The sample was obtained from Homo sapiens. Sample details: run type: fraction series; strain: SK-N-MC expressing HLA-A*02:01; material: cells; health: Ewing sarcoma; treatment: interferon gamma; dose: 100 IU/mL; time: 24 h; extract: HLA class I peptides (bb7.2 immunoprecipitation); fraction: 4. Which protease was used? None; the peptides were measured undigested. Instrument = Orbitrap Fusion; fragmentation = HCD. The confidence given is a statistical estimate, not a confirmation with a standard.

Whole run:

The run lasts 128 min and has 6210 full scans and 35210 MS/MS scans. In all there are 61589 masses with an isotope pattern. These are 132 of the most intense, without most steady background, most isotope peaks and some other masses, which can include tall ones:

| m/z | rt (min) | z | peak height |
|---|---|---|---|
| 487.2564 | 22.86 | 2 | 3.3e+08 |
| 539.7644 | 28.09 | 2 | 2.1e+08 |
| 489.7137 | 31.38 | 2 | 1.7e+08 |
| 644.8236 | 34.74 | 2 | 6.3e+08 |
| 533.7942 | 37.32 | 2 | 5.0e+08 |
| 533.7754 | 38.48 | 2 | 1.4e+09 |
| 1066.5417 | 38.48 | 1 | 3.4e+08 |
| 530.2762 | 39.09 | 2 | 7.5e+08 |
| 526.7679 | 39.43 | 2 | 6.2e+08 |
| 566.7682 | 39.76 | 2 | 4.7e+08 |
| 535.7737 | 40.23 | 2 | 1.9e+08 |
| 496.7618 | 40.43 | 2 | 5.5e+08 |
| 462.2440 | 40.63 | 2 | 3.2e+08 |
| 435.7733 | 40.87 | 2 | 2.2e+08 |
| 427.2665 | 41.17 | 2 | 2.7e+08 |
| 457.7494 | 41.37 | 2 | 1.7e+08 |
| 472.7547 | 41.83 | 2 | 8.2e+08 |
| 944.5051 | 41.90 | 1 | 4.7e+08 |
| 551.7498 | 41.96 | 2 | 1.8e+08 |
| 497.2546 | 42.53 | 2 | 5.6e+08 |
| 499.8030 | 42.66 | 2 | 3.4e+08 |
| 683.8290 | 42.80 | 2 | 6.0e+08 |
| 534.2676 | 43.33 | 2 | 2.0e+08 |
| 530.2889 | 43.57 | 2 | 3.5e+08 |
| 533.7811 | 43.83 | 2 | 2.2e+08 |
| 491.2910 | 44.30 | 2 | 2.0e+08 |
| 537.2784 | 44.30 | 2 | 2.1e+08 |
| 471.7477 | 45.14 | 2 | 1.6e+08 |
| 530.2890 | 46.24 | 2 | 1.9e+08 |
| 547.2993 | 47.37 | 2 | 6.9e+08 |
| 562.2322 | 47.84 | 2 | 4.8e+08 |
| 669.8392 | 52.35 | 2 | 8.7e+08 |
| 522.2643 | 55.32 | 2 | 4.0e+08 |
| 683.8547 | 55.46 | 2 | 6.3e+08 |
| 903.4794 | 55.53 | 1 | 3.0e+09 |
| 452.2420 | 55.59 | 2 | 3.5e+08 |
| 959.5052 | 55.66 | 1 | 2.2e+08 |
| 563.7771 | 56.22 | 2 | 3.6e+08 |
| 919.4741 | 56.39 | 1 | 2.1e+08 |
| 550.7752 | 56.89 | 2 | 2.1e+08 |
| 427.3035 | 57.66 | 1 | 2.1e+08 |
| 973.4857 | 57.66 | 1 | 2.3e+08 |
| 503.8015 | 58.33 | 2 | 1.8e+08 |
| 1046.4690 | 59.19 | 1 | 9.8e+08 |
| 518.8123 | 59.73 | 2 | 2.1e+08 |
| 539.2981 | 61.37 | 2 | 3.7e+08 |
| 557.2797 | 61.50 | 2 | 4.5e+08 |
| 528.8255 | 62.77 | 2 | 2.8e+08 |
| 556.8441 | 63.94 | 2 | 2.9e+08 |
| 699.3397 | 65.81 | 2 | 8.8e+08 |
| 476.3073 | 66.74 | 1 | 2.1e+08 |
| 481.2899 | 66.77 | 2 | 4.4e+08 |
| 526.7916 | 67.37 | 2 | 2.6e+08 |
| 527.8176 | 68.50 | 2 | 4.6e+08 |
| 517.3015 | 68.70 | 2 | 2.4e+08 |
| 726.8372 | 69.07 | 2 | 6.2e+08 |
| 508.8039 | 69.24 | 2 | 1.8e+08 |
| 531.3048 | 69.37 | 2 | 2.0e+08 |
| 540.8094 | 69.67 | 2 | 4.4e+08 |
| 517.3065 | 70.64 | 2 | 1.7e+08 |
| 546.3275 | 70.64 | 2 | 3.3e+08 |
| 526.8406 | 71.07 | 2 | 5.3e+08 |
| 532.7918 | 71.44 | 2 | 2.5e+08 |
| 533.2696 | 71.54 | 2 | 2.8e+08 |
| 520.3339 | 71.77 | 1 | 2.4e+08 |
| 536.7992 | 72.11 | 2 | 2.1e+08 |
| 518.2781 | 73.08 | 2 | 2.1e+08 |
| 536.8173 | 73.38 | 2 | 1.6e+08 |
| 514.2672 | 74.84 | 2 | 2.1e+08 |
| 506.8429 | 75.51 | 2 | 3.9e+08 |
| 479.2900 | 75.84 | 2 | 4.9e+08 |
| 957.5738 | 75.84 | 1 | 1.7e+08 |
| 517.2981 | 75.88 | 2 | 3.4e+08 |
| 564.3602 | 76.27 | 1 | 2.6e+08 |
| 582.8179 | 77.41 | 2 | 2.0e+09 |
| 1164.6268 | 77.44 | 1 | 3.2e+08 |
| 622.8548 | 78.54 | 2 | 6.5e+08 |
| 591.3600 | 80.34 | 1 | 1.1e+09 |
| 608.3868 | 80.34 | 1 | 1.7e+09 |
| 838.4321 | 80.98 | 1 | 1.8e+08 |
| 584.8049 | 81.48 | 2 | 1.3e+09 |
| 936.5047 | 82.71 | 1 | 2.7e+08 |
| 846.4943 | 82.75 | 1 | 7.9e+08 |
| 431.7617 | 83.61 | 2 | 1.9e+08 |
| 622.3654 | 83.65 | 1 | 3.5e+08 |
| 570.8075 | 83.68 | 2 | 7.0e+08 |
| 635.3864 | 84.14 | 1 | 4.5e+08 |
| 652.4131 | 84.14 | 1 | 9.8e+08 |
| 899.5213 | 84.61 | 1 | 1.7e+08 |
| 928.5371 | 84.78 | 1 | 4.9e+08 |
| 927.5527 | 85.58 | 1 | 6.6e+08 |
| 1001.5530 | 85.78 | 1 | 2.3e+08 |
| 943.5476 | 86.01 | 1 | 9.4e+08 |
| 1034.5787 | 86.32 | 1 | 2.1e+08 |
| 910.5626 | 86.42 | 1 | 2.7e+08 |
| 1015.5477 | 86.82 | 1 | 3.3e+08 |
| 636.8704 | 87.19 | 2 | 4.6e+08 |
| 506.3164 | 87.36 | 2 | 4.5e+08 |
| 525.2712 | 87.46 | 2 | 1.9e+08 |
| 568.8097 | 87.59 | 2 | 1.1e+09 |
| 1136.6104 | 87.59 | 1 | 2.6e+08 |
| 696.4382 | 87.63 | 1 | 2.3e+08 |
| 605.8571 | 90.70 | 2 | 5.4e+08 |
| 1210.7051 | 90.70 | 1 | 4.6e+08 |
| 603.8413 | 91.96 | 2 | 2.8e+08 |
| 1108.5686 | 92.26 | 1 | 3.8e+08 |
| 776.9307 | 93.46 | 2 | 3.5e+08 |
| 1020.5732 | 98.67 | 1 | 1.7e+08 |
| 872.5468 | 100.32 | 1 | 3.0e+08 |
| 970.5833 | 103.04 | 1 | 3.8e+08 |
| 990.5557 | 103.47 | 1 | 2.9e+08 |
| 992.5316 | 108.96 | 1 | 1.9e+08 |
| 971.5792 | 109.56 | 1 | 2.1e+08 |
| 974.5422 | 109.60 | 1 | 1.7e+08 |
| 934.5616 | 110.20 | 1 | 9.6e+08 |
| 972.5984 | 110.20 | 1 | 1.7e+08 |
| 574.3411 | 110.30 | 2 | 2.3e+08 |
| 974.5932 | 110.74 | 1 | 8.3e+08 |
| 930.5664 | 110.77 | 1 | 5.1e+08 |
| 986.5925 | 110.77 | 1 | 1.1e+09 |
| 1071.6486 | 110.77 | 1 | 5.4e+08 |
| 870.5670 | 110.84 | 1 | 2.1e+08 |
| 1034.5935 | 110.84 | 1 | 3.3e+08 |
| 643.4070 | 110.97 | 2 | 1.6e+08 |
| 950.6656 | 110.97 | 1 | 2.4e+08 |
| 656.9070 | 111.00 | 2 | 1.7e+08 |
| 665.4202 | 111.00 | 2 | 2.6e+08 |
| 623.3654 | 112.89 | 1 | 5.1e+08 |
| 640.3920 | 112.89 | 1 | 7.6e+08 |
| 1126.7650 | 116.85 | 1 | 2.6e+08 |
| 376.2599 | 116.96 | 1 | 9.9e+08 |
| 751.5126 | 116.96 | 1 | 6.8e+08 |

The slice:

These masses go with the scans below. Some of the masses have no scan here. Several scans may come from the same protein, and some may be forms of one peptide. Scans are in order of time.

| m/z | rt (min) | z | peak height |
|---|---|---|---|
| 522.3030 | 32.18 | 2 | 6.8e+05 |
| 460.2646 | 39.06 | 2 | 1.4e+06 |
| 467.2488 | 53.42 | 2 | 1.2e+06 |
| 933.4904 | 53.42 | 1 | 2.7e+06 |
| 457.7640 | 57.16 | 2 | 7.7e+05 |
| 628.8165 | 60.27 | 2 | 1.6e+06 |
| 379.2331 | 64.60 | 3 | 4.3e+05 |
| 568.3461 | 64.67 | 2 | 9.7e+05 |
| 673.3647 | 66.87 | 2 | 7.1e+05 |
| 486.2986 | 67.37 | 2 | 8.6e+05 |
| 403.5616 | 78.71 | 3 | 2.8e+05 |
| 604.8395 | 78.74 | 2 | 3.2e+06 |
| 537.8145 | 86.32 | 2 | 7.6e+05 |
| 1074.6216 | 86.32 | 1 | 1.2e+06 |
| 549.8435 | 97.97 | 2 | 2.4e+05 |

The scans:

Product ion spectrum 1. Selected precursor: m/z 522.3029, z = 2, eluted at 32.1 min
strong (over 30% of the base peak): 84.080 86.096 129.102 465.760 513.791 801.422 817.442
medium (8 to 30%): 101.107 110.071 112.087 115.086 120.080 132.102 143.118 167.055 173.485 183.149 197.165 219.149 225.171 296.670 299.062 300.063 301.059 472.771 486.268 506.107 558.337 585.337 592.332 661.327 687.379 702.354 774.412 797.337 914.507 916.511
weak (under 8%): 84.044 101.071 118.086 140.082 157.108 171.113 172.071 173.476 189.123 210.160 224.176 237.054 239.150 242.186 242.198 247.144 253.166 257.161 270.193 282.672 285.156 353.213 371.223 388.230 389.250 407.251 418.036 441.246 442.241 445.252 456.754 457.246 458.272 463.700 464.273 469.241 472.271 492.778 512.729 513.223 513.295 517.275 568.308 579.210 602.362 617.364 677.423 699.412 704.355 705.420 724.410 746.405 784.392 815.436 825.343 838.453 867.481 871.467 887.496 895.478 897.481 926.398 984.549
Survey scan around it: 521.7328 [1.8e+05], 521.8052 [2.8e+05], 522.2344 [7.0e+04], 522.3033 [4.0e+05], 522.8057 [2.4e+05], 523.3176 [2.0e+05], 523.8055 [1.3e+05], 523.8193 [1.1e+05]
Ranked matches:
#1 RLSEVRGGGL (99%)
Protein: SKA complex subunit 1 (SKA1, Q96BD8)
Peaks accounted for: 86.096 is immonium L/I, 513.791 is precursor-NH3++, 486.268 is b4, 112.087 is immonium R-NH3, 774.412 is y8, 558.337 is y6, 132.102 is y1, 687.379 is y7, 585.337 is b5, 458.272 is a4, 887.496 is y9, 442.241 is y5-NH3, 285.156 is y4-H2O, 189.123 is y2, 513.295 is precursor-H2O++, 469.241 is b4-NH3, 253.166 is b2-NH3, 172.071 is int GGG, 895.478 is b9-NH3, 270.193 is b2, 371.223 is b6++, 838.453 is b8-NH3, 242.198 is a2, 568.308 is b5-NH3, 724.410 is b6-NH3, 171.113 is y2-H2O, 84.044 is immonium E-H2O, 456.754 is b9++
Probable second peptide in the scan: KVAEVETRL [z=2] - 389.250 is y3, 617.364 is y5, 746.405 is y6, 817.442 is y7, 916.511 is y8

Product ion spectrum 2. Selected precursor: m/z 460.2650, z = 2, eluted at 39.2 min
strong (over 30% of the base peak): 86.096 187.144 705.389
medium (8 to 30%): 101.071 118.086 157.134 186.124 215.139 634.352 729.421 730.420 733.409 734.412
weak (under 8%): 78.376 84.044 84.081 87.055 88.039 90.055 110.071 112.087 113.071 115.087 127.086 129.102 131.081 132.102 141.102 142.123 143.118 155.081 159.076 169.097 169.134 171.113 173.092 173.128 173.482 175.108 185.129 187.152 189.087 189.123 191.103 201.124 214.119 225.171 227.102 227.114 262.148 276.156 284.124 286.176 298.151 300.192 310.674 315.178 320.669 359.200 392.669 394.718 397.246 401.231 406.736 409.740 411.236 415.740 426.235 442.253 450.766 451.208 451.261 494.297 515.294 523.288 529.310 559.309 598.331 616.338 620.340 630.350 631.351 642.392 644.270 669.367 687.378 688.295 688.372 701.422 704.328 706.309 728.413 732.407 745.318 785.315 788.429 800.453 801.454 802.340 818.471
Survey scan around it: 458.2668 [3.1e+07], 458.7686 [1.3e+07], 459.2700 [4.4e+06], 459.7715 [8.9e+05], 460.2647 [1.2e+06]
Ranked matches:
#1 TLASRLSTA (99%)
Protein: Solute carrier family 41 member 2 (SLC41A2, Q96JW4) (or a close relative)
Peaks accounted for: 705.389 is y7, 187.144 is a2, 86.096 is immonium L/I, 215.139 is b2, 634.352 is y6, 157.134 is int LA-CO, 729.421 is b7, 801.454 is y8-NH3, 451.261 is precursor-H2O++, 185.129 is int LA, 191.103 is y2, 687.378 is y7-H2O, 616.338 is y6-H2O, 818.471 is y8, 173.128 is int LS-CO, 159.076 is int AS, 286.176 is b3, 315.178 is int ASR, 401.231 is y8-NH3++, 406.736 is b8-H2O++, 112.087 is immonium R-NH3, 415.740 is b8++, 529.310 is b5, 189.087 is int ST, 90.055 is y1, 201.124 is int LS, 173.092 is y2-H2O, 409.740 is y8++, 131.081 is int AS-CO, 642.392 is b6

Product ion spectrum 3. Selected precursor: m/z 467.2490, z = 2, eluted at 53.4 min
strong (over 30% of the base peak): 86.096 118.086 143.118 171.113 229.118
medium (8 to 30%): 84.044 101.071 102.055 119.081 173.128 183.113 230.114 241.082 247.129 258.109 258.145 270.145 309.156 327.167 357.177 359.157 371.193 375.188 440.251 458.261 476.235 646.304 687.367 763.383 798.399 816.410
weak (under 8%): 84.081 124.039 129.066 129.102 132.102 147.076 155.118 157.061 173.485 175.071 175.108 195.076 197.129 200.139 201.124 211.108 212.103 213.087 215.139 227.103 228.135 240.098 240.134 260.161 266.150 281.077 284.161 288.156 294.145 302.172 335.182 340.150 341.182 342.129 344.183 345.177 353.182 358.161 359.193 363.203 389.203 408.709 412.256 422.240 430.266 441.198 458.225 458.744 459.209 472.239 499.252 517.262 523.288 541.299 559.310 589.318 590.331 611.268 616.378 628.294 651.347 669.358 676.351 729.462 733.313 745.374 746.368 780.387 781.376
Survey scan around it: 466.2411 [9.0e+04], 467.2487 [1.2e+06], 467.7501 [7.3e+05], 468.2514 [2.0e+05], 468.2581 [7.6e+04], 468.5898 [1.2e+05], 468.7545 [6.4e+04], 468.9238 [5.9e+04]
Ranked matches:
#1 AVSSITQEV (99%)
Protein: PR domain zinc finger protein 4 (PRDM4, Q9UKN5)
Peaks accounted for: 143.118 is a2, 118.086 is y1, 171.113 is b2, 86.096 is immonium L/I, 229.118 is y2-H2O, 84.044 is immonium E-H2O, 816.410 is b8, 476.235 is y4, 230.114 is int TQ, 102.055 is immonium E, 763.383 is y7, 440.251 is b5-H2O, 183.113 is int SI-H2O, 327.167 is b4-H2O, 359.157 is int TQE, 798.399 is b8-H2O, 458.261 is b5, 247.129 is y2, 101.071 is immonium Q, 270.145 is int SSI-H2O, 173.128 is int SI-CO, 687.367 is b7, 357.177 is y3-H2O, 258.109 is int QE, 258.145 is b3, 375.188 is y3, 459.209 is y4-NH3, 389.203 is int SSIT, 669.358 is b7-H2O, 430.266 is a5, 212.103 is int TQ-H2O, 197.129 is int IT-H2O, 541.299 is b6-H2O, 559.310 is b6, 345.177 is b4, 240.134 is b3-H2O, 284.161 is int SIT-H2O, 201.124 is int SI, 745.374 is y7-H2O, 215.139 is int IT, 175.071 is int SS, 240.098 is int QE-H2O, 288.156 is int SSI, 589.318 is y5, 147.076 is int SS-CO, 302.172 is int SIT, 157.061 is int SS-H2O, 472.239 is int ITQE, 358.161 is y3-NH3, 676.351 is y6, 458.225 is y4-H2O

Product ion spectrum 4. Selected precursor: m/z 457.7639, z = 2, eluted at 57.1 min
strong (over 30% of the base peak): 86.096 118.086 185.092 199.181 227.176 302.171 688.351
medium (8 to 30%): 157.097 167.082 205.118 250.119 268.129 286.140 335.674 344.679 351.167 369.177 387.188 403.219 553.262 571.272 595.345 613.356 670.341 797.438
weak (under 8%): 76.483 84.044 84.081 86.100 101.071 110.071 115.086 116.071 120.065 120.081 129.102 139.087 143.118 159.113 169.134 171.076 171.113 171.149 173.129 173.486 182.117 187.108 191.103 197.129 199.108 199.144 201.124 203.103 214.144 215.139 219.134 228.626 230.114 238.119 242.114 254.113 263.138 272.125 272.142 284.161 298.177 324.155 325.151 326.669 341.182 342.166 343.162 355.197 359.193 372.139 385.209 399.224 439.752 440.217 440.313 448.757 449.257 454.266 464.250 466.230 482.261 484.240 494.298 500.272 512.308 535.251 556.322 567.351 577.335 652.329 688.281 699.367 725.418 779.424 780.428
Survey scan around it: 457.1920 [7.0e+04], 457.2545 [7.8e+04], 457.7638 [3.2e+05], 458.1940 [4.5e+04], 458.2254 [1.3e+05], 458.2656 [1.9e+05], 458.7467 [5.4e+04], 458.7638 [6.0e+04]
Ranked matches:
#1 IIPSTTPSV (99%)
Protein: Rab11 family-interacting protein 1 (RAB11FIP1, Q6WKZ4)
Peaks accounted for: 86.096 is immonium L/I, 688.351 is y7, 199.181 is a2, 302.171 is y3, 227.176 is b2, 118.086 is y1, 185.092 is int PS, 387.188 is int PSTT, 268.129 is int PST-H2O, 205.118 is y2, 157.097 is int PS-CO, 613.356 is b6, 571.272 is int PSTTPS, 670.341 is y7-H2O, 403.219 is y4, 286.140 is int PST, 167.082 is int PS-H2O, 595.345 is b6-H2O, 797.438 is b8, 284.161 is y3-H2O, 171.113 is int TP-CO, 399.224 is int IPST, 187.108 is y2-H2O, 203.103 is int TT, 512.308 is b5, 484.240 is int PSTTP, 199.108 is int TP, 448.757 is precursor-H2O++, 298.177 is int IPS, 385.209 is y4-H2O, 779.424 is b8-H2O, 494.298 is b5-H2O

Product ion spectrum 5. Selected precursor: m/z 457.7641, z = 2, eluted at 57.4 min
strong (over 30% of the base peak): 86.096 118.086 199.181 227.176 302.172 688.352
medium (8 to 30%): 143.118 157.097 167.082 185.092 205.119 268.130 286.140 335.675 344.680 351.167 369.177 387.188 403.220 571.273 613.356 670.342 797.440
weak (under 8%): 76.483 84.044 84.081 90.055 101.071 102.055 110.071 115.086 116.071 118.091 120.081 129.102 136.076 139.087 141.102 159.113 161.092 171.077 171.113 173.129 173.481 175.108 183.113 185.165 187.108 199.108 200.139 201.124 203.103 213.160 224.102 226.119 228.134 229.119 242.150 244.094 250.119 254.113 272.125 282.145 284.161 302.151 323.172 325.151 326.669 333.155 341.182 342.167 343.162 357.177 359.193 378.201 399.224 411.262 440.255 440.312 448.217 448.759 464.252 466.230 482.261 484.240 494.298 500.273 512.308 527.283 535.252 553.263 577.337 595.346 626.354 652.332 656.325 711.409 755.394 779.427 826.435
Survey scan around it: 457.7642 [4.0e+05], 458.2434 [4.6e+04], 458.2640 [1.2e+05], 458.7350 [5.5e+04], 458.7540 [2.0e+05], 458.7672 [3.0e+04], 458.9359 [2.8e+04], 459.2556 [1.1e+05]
The same precursor as scan 4 and at about the same time. The peaks in common include scan 4's b5, b6, b8, y1, y2, y3, y4 and y7.
Ranked matches:
#1 IIPSTTPSV (99%)
Protein: Rab11 family-interacting protein 1 (RAB11FIP1, Q6WKZ4)
Peaks accounted for: 86.096 is immonium L/I, 688.352 is y7, 199.181 is a2, 302.172 is y3, 227.176 is b2, 118.086 is y1, 185.092 is int PS, 387.188 is int PSTT, 205.119 is y2, 268.130 is int PST-H2O, 157.097 is int PS-CO, 613.356 is b6, 571.273 is int PSTTPS, 403.220 is y4, 670.342 is y7-H2O, 286.140 is int PST, 797.440 is b8, 167.082 is int PS-H2O, 595.346 is b6-H2O, 171.113 is int TP-CO, 284.161 is y3-H2O, 399.224 is int IPST, 187.108 is y2-H2O, 199.108 is int TP, 779.427 is b8-H2O, 203.103 is int TT, 494.298 is b5-H2O, 512.308 is b5, 484.240 is int PSTTP, 448.759 is precursor-H2O++, 411.262 is b4, 175.108 is int TT-CO

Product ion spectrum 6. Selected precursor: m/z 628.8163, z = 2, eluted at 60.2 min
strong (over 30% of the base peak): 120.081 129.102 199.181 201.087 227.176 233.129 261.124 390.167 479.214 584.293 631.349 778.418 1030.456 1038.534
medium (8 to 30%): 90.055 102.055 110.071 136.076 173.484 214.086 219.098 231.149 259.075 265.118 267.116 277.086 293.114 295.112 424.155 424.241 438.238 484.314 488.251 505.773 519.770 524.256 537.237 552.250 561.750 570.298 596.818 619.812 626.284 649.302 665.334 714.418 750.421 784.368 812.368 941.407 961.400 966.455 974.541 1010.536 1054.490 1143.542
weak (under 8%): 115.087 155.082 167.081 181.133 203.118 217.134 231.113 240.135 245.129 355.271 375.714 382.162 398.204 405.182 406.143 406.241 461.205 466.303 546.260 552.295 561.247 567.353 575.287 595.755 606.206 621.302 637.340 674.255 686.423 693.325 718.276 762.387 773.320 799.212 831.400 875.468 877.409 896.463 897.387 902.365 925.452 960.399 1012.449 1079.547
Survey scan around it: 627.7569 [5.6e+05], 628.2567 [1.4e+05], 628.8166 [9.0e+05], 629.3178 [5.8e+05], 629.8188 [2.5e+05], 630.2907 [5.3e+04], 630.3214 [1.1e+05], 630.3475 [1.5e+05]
Ranked matches:
#1 ILKEM(+15.99)FPYEA (99%)
Protein: Lamina-associated polypeptide 2, isoforms beta/gamma (TMPO, P42167)
Peaks accounted for: 584.293 is b9++, 201.087 is y2-H2O, 778.418 is b6, 199.181 is a2, 1030.456 is y8, 1038.534 is b8, 233.129 is int PY-CO, 120.081 is immonium F, 479.214 is y4, 227.176 is b2, 261.124 is int PY, 390.167 is int PYE, 631.349 is b5, 552.250 is int KEM(+15.99)F, 626.284 is y5, 136.076 is immonium Y, 102.055 is immonium E, 219.098 is y2, 293.114 is int YE, 90.055 is y1, 619.812 is precursor-H2O++, 596.818 is precursor-CH4SO++, 966.455 is y8-CH4SO, 1143.542 is y9, 714.418 is b6-CH4SO, 267.116 is int M(+15.99)F-CO, 277.086 is int EM(+15.99), 259.075 is int EM(+15.99)-H2O, 484.314 is b4, 295.112 is int M(+15.99)F, 424.155 is int EM(+15.99)F, 974.541 is b8-CH4SO, 438.238 is b7++, 265.118 is int YE-CO, 537.237 is int FPYE, 1010.536 is a8, 750.421 is a6, 519.770 is b8++, 567.353 is b5-CH4SO, 875.468 is b7, 466.303 is b4-H2O, 1012.449 is y8-H2O, 461.205 is y4-H2O, 405.182 is int KEM(+15.99), 902.365 is y7, 406.143 is int EM(+15.99)F-H2O, 245.129 is int FP, 575.287 is b9-H2O++, 217.134 is int FP-CO, 355.271 is b3, 382.162 is y3, 1079.547 is y9-CH4SO, 773.320 is y6

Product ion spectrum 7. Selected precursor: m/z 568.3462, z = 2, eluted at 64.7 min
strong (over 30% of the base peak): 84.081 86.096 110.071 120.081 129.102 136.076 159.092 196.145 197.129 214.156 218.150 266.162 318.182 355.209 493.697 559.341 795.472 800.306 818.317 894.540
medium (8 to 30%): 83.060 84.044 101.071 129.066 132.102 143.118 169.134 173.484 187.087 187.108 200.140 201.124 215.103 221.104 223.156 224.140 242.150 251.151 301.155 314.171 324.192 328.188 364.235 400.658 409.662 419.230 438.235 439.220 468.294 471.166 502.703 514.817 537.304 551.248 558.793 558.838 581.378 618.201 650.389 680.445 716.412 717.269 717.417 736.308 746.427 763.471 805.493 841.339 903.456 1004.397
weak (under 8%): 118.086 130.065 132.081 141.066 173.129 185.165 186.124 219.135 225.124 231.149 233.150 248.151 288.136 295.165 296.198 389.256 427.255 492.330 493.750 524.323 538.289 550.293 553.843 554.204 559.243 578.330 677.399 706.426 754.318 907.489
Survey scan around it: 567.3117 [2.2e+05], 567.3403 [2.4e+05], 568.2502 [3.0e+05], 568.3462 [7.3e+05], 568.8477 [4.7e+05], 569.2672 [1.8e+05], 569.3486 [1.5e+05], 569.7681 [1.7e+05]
Ranked matches:
#1 QLVDVLLHKA (99%)
Protein: Importin-13 (IPO13, O94829)
Peaks accounted for: 559.341 is precursor-H2O++, 110.071 is immonium H, 86.096 is immonium L/I, 84.081 is immonium K-NH3, 214.156 is a2, 795.472 is y7, 355.209 is y3, 218.150 is y2, 894.540 is y8, 84.044 is immonium Q-NH3, 438.235 is b4-H2O, 224.140 is b2-H2O, 581.378 is y5, 537.304 is b5-H2O, 514.817 is b9-H2O++, 439.220 is b4-NH3, 468.294 is y4, 242.150 is b2, 650.389 is b6-H2O, 763.471 is b7-H2O, 680.445 is y6, 314.171 is int VDV, 328.188 is int LVD, 101.071 is a1, 201.124 is y2-NH3, 200.140 is y2-H2O, 324.192 is b3-NH3, 364.235 is int LLH, 538.289 is b5-NH3, 225.124 is b2-NH3, 492.330 is int LLHK, 427.255 is int LVDV

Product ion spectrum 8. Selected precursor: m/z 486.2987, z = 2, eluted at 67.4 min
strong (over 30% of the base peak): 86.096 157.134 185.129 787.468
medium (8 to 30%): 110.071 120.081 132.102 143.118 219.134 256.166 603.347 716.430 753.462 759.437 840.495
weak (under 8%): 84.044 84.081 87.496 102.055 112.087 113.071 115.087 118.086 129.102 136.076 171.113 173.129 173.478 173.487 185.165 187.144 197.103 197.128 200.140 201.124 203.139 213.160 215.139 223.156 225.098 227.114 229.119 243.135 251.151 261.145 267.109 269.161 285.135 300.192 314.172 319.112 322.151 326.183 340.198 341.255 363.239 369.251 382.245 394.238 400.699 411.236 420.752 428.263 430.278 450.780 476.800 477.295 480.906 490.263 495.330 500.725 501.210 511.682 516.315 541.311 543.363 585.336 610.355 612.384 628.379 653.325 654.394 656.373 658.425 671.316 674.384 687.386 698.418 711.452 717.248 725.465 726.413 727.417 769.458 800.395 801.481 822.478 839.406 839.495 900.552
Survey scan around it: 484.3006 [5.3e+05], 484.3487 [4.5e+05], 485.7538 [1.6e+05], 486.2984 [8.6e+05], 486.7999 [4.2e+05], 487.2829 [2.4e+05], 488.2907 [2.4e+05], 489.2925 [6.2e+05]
Ranked matches:
#1 ALALSRVEL (99%)
Protein: KIF-binding protein (KIFBP, Q96EK5)
Peaks accounted for: 86.096 is immonium L/I, 787.468 is y7, 157.134 is a2, 185.129 is b2, 716.430 is y6, 603.347 is y5, 132.102 is y1, 256.166 is b3, 840.495 is b8, 420.752 is b8++, 173.129 is int LS-CO, 477.295 is precursor-H2O++, 84.044 is immonium E-H2O, 711.452 is b7, 769.458 is y7-H2O, 201.124 is int LS, 516.315 is y4, 394.238 is y7++, 243.135 is y2-H2O, 102.055 is immonium E, 369.251 is b4, 112.087 is immonium R-NH3, 612.384 is b6, 428.263 is int ALSR, 585.336 is y5-H2O, 341.255 is a4, 261.145 is y2, 822.478 is b8-H2O, 450.780 is y8++, 900.552 is y8, 229.119 is int VE, 698.418 is y6-H2O
Probable second peptide in the scan: GLFSHEPAL [z=2] - 171.113 is b2, 203.139 is y2, 300.192 is y3, 653.325 is y6, 671.316 is b6, 800.395 is y7, 839.406 is b8

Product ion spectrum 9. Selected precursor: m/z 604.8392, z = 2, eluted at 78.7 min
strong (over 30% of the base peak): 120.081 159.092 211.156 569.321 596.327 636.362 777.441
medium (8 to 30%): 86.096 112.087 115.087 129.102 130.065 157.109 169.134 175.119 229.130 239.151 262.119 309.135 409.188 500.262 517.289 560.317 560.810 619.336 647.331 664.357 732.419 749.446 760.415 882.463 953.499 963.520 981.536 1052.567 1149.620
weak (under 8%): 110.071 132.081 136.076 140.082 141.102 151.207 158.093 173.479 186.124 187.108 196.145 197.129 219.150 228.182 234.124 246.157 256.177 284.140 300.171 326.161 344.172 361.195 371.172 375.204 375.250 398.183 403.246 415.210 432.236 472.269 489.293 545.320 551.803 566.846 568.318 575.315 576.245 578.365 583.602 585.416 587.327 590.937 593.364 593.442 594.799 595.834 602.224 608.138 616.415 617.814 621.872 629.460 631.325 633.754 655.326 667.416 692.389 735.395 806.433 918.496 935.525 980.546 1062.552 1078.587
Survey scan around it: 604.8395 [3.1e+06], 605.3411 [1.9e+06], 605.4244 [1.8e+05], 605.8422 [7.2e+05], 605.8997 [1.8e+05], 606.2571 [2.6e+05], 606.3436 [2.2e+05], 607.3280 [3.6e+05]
Ranked matches:
#1 RVFNFLWRA (99%)
Protein: Gamma-tubulin complex component 3 (TUBGCP3, Q96CW5)
Peaks accounted for: 596.327 is precursor-NH3++, 159.092 is immonium W, 636.362 is a5, 120.081 is immonium F, 777.441 is b6, 749.446 is a6, 664.357 is b5, 517.289 is b4, 953.499 is y7, 1052.567 is y8, 262.119 is int FN, 86.096 is immonium L/I, 112.087 is immonium R-NH3, 963.520 is b7, 500.262 is b4-NH3, 647.331 is b5-NH3, 560.317 is b8++, 229.130 is y2-NH3, 760.415 is b6-NH3, 239.151 is b2-NH3, 409.188 is int FNF, 935.525 is a7, 806.433 is y6, 692.389 is y5, 489.293 is a4, 415.210 is y3-NH3, 234.124 is int FN-CO, 300.171 is int LW, 545.320 is y4, 228.182 is a2, 246.157 is y2, 595.834 is precursor-H2O++, 375.204 is int NFL, 432.236 is y3, 551.803 is b8-NH3++, 403.246 is b3, 256.177 is b2, 375.250 is a3

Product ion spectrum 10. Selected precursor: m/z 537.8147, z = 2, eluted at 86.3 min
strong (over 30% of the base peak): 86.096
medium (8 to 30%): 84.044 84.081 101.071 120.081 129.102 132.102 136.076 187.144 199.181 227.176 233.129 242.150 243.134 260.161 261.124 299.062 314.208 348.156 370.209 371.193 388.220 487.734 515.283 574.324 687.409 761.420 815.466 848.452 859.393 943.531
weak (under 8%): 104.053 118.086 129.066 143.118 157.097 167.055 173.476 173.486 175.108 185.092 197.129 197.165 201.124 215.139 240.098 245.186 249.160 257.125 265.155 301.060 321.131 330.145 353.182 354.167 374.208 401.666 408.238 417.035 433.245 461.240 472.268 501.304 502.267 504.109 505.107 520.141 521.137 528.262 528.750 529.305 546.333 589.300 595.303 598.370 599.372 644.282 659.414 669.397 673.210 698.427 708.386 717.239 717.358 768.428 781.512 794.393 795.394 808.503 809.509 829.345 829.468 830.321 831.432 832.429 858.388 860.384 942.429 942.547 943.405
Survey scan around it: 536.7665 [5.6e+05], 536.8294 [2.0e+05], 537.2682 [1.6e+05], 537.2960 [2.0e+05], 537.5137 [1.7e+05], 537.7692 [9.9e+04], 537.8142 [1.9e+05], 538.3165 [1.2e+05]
Ranked matches:
#1 LISPYIQQL (99%)
Protein: Importin-13 (IPO13, O94829)
Peaks accounted for: 86.096 is immonium L/I, 132.102 is y1, 199.181 is a2, 687.409 is b6, 227.176 is b2, 136.076 is immonium Y, 242.150 is y2-H2O, 848.452 is y7, 84.044 is immonium Q-NH3, 101.071 is immonium Q, 348.156 is int SPY, 243.134 is y2-NH3, 261.124 is int PY, 388.220 is y3, 574.324 is b5, 761.420 is y6, 815.466 is b7, 233.129 is int PY-CO, 943.531 is b8, 260.161 is y2, 314.208 is b3, 371.193 is y3-NH3, 370.209 is y3-H2O, 374.208 is int PYI, 185.092 is int SP, 461.240 is int ISPY, 832.429 is y7-NH3 13C, 831.432 is y7-NH3, 502.267 is int PYIQ, 257.125 is int QQ, 201.124 is int IS, 529.305 is precursor-NH3++, 501.304 is y4, 659.414 is a6, 157.097 is int SP-CO, 330.145 is int SPY-H2O, 669.397 is b6-H2O, 546.333 is a5

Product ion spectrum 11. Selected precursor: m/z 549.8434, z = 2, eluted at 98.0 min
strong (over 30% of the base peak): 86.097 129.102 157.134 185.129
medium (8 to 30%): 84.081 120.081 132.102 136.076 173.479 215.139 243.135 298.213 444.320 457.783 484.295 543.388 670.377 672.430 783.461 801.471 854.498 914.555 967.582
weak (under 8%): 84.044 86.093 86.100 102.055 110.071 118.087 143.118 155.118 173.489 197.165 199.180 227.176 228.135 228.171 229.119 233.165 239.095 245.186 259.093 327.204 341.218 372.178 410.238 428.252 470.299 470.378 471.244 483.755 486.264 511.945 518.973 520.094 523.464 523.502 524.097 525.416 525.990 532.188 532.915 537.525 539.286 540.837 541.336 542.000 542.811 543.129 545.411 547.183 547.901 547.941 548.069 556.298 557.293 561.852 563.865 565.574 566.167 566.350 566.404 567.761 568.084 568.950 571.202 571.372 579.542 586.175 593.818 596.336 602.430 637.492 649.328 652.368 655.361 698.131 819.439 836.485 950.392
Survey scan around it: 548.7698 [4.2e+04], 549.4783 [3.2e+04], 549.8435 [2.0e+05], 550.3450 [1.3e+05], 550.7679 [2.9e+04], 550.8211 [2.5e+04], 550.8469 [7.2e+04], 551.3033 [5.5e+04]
Ranked matches:
#1 ALLEEVKALL (99%)
Protein: KIF-binding protein (KIFBP, Q96EK5)
Peaks accounted for: 86.097 is immonium L/I, 157.134 is a2, 185.129 is b2, 84.081 is immonium K-NH3, 801.471 is y7, 132.102 is y1, 854.498 is b8, 914.555 is y8, 967.582 is b9, 243.135 is int LE, 457.783 is y8++, 484.295 is b9++, 444.320 is y4, 298.213 is b3, 672.430 is y6, 783.461 is b7, 215.139 is int LE-CO, 543.388 is y5, 372.178 is int LEE, 228.171 is int VK, 84.044 is immonium E-H2O, 556.298 is b5, 259.093 is int EE, 245.186 is y2, 102.055 is immonium E, 655.361 is b6, 428.252 is int EVKA, 540.837 is precursor-H2O++, 227.176 is y2-H2O, 836.485 is b8-H2O, 229.119 is int EV, 471.244 is int LEEV

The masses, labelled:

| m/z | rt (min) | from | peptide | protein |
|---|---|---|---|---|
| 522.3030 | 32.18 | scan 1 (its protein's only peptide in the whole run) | RLSEVRGGGL | SKA1 (rests on one peptide) |
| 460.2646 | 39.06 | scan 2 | TLASRLSTA | SLC41A2 (or a close relative) |
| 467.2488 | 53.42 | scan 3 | AVSSITQEV | PRDM4 |
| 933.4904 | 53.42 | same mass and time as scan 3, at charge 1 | AVSSITQEV | PRDM4 |
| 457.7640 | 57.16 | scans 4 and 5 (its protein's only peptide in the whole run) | IIPSTTPSV | RAB11FIP1 (rests on one peptide) |
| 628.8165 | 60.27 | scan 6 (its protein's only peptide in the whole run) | ILKEM(+15.99)FPYEA | TMPO (rests on one peptide) |
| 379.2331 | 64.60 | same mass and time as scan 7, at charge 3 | QLVDVLLHKA | IPO13 |
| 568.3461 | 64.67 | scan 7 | QLVDVLLHKA | IPO13 |
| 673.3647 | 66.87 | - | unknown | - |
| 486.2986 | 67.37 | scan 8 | ALALSRVEL | KIFBP |
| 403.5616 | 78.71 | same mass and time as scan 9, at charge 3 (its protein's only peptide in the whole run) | RVFNFLWRA | TUBGCP3 (rests on one peptide) |
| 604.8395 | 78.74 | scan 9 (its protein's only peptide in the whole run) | RVFNFLWRA | TUBGCP3 (rests on one peptide) |
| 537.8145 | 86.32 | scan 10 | LISPYIQQL | IPO13 |
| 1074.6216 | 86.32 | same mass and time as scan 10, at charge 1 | LISPYIQQL | IPO13 |
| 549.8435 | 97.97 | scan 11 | ALLEEVKALL | KIFBP |

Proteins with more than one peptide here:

- Scans 7 and 10: 2 peptides of Importin-13 (IPO13, O94829). These scans cover residues 392-401 and 613-621 of its 963 residues.
- Scans 8 and 11: 2 peptides of KIF-binding protein (KIFBP, Q96EK5). These scans cover residues 16-24 and 41-50 of its 621 residues.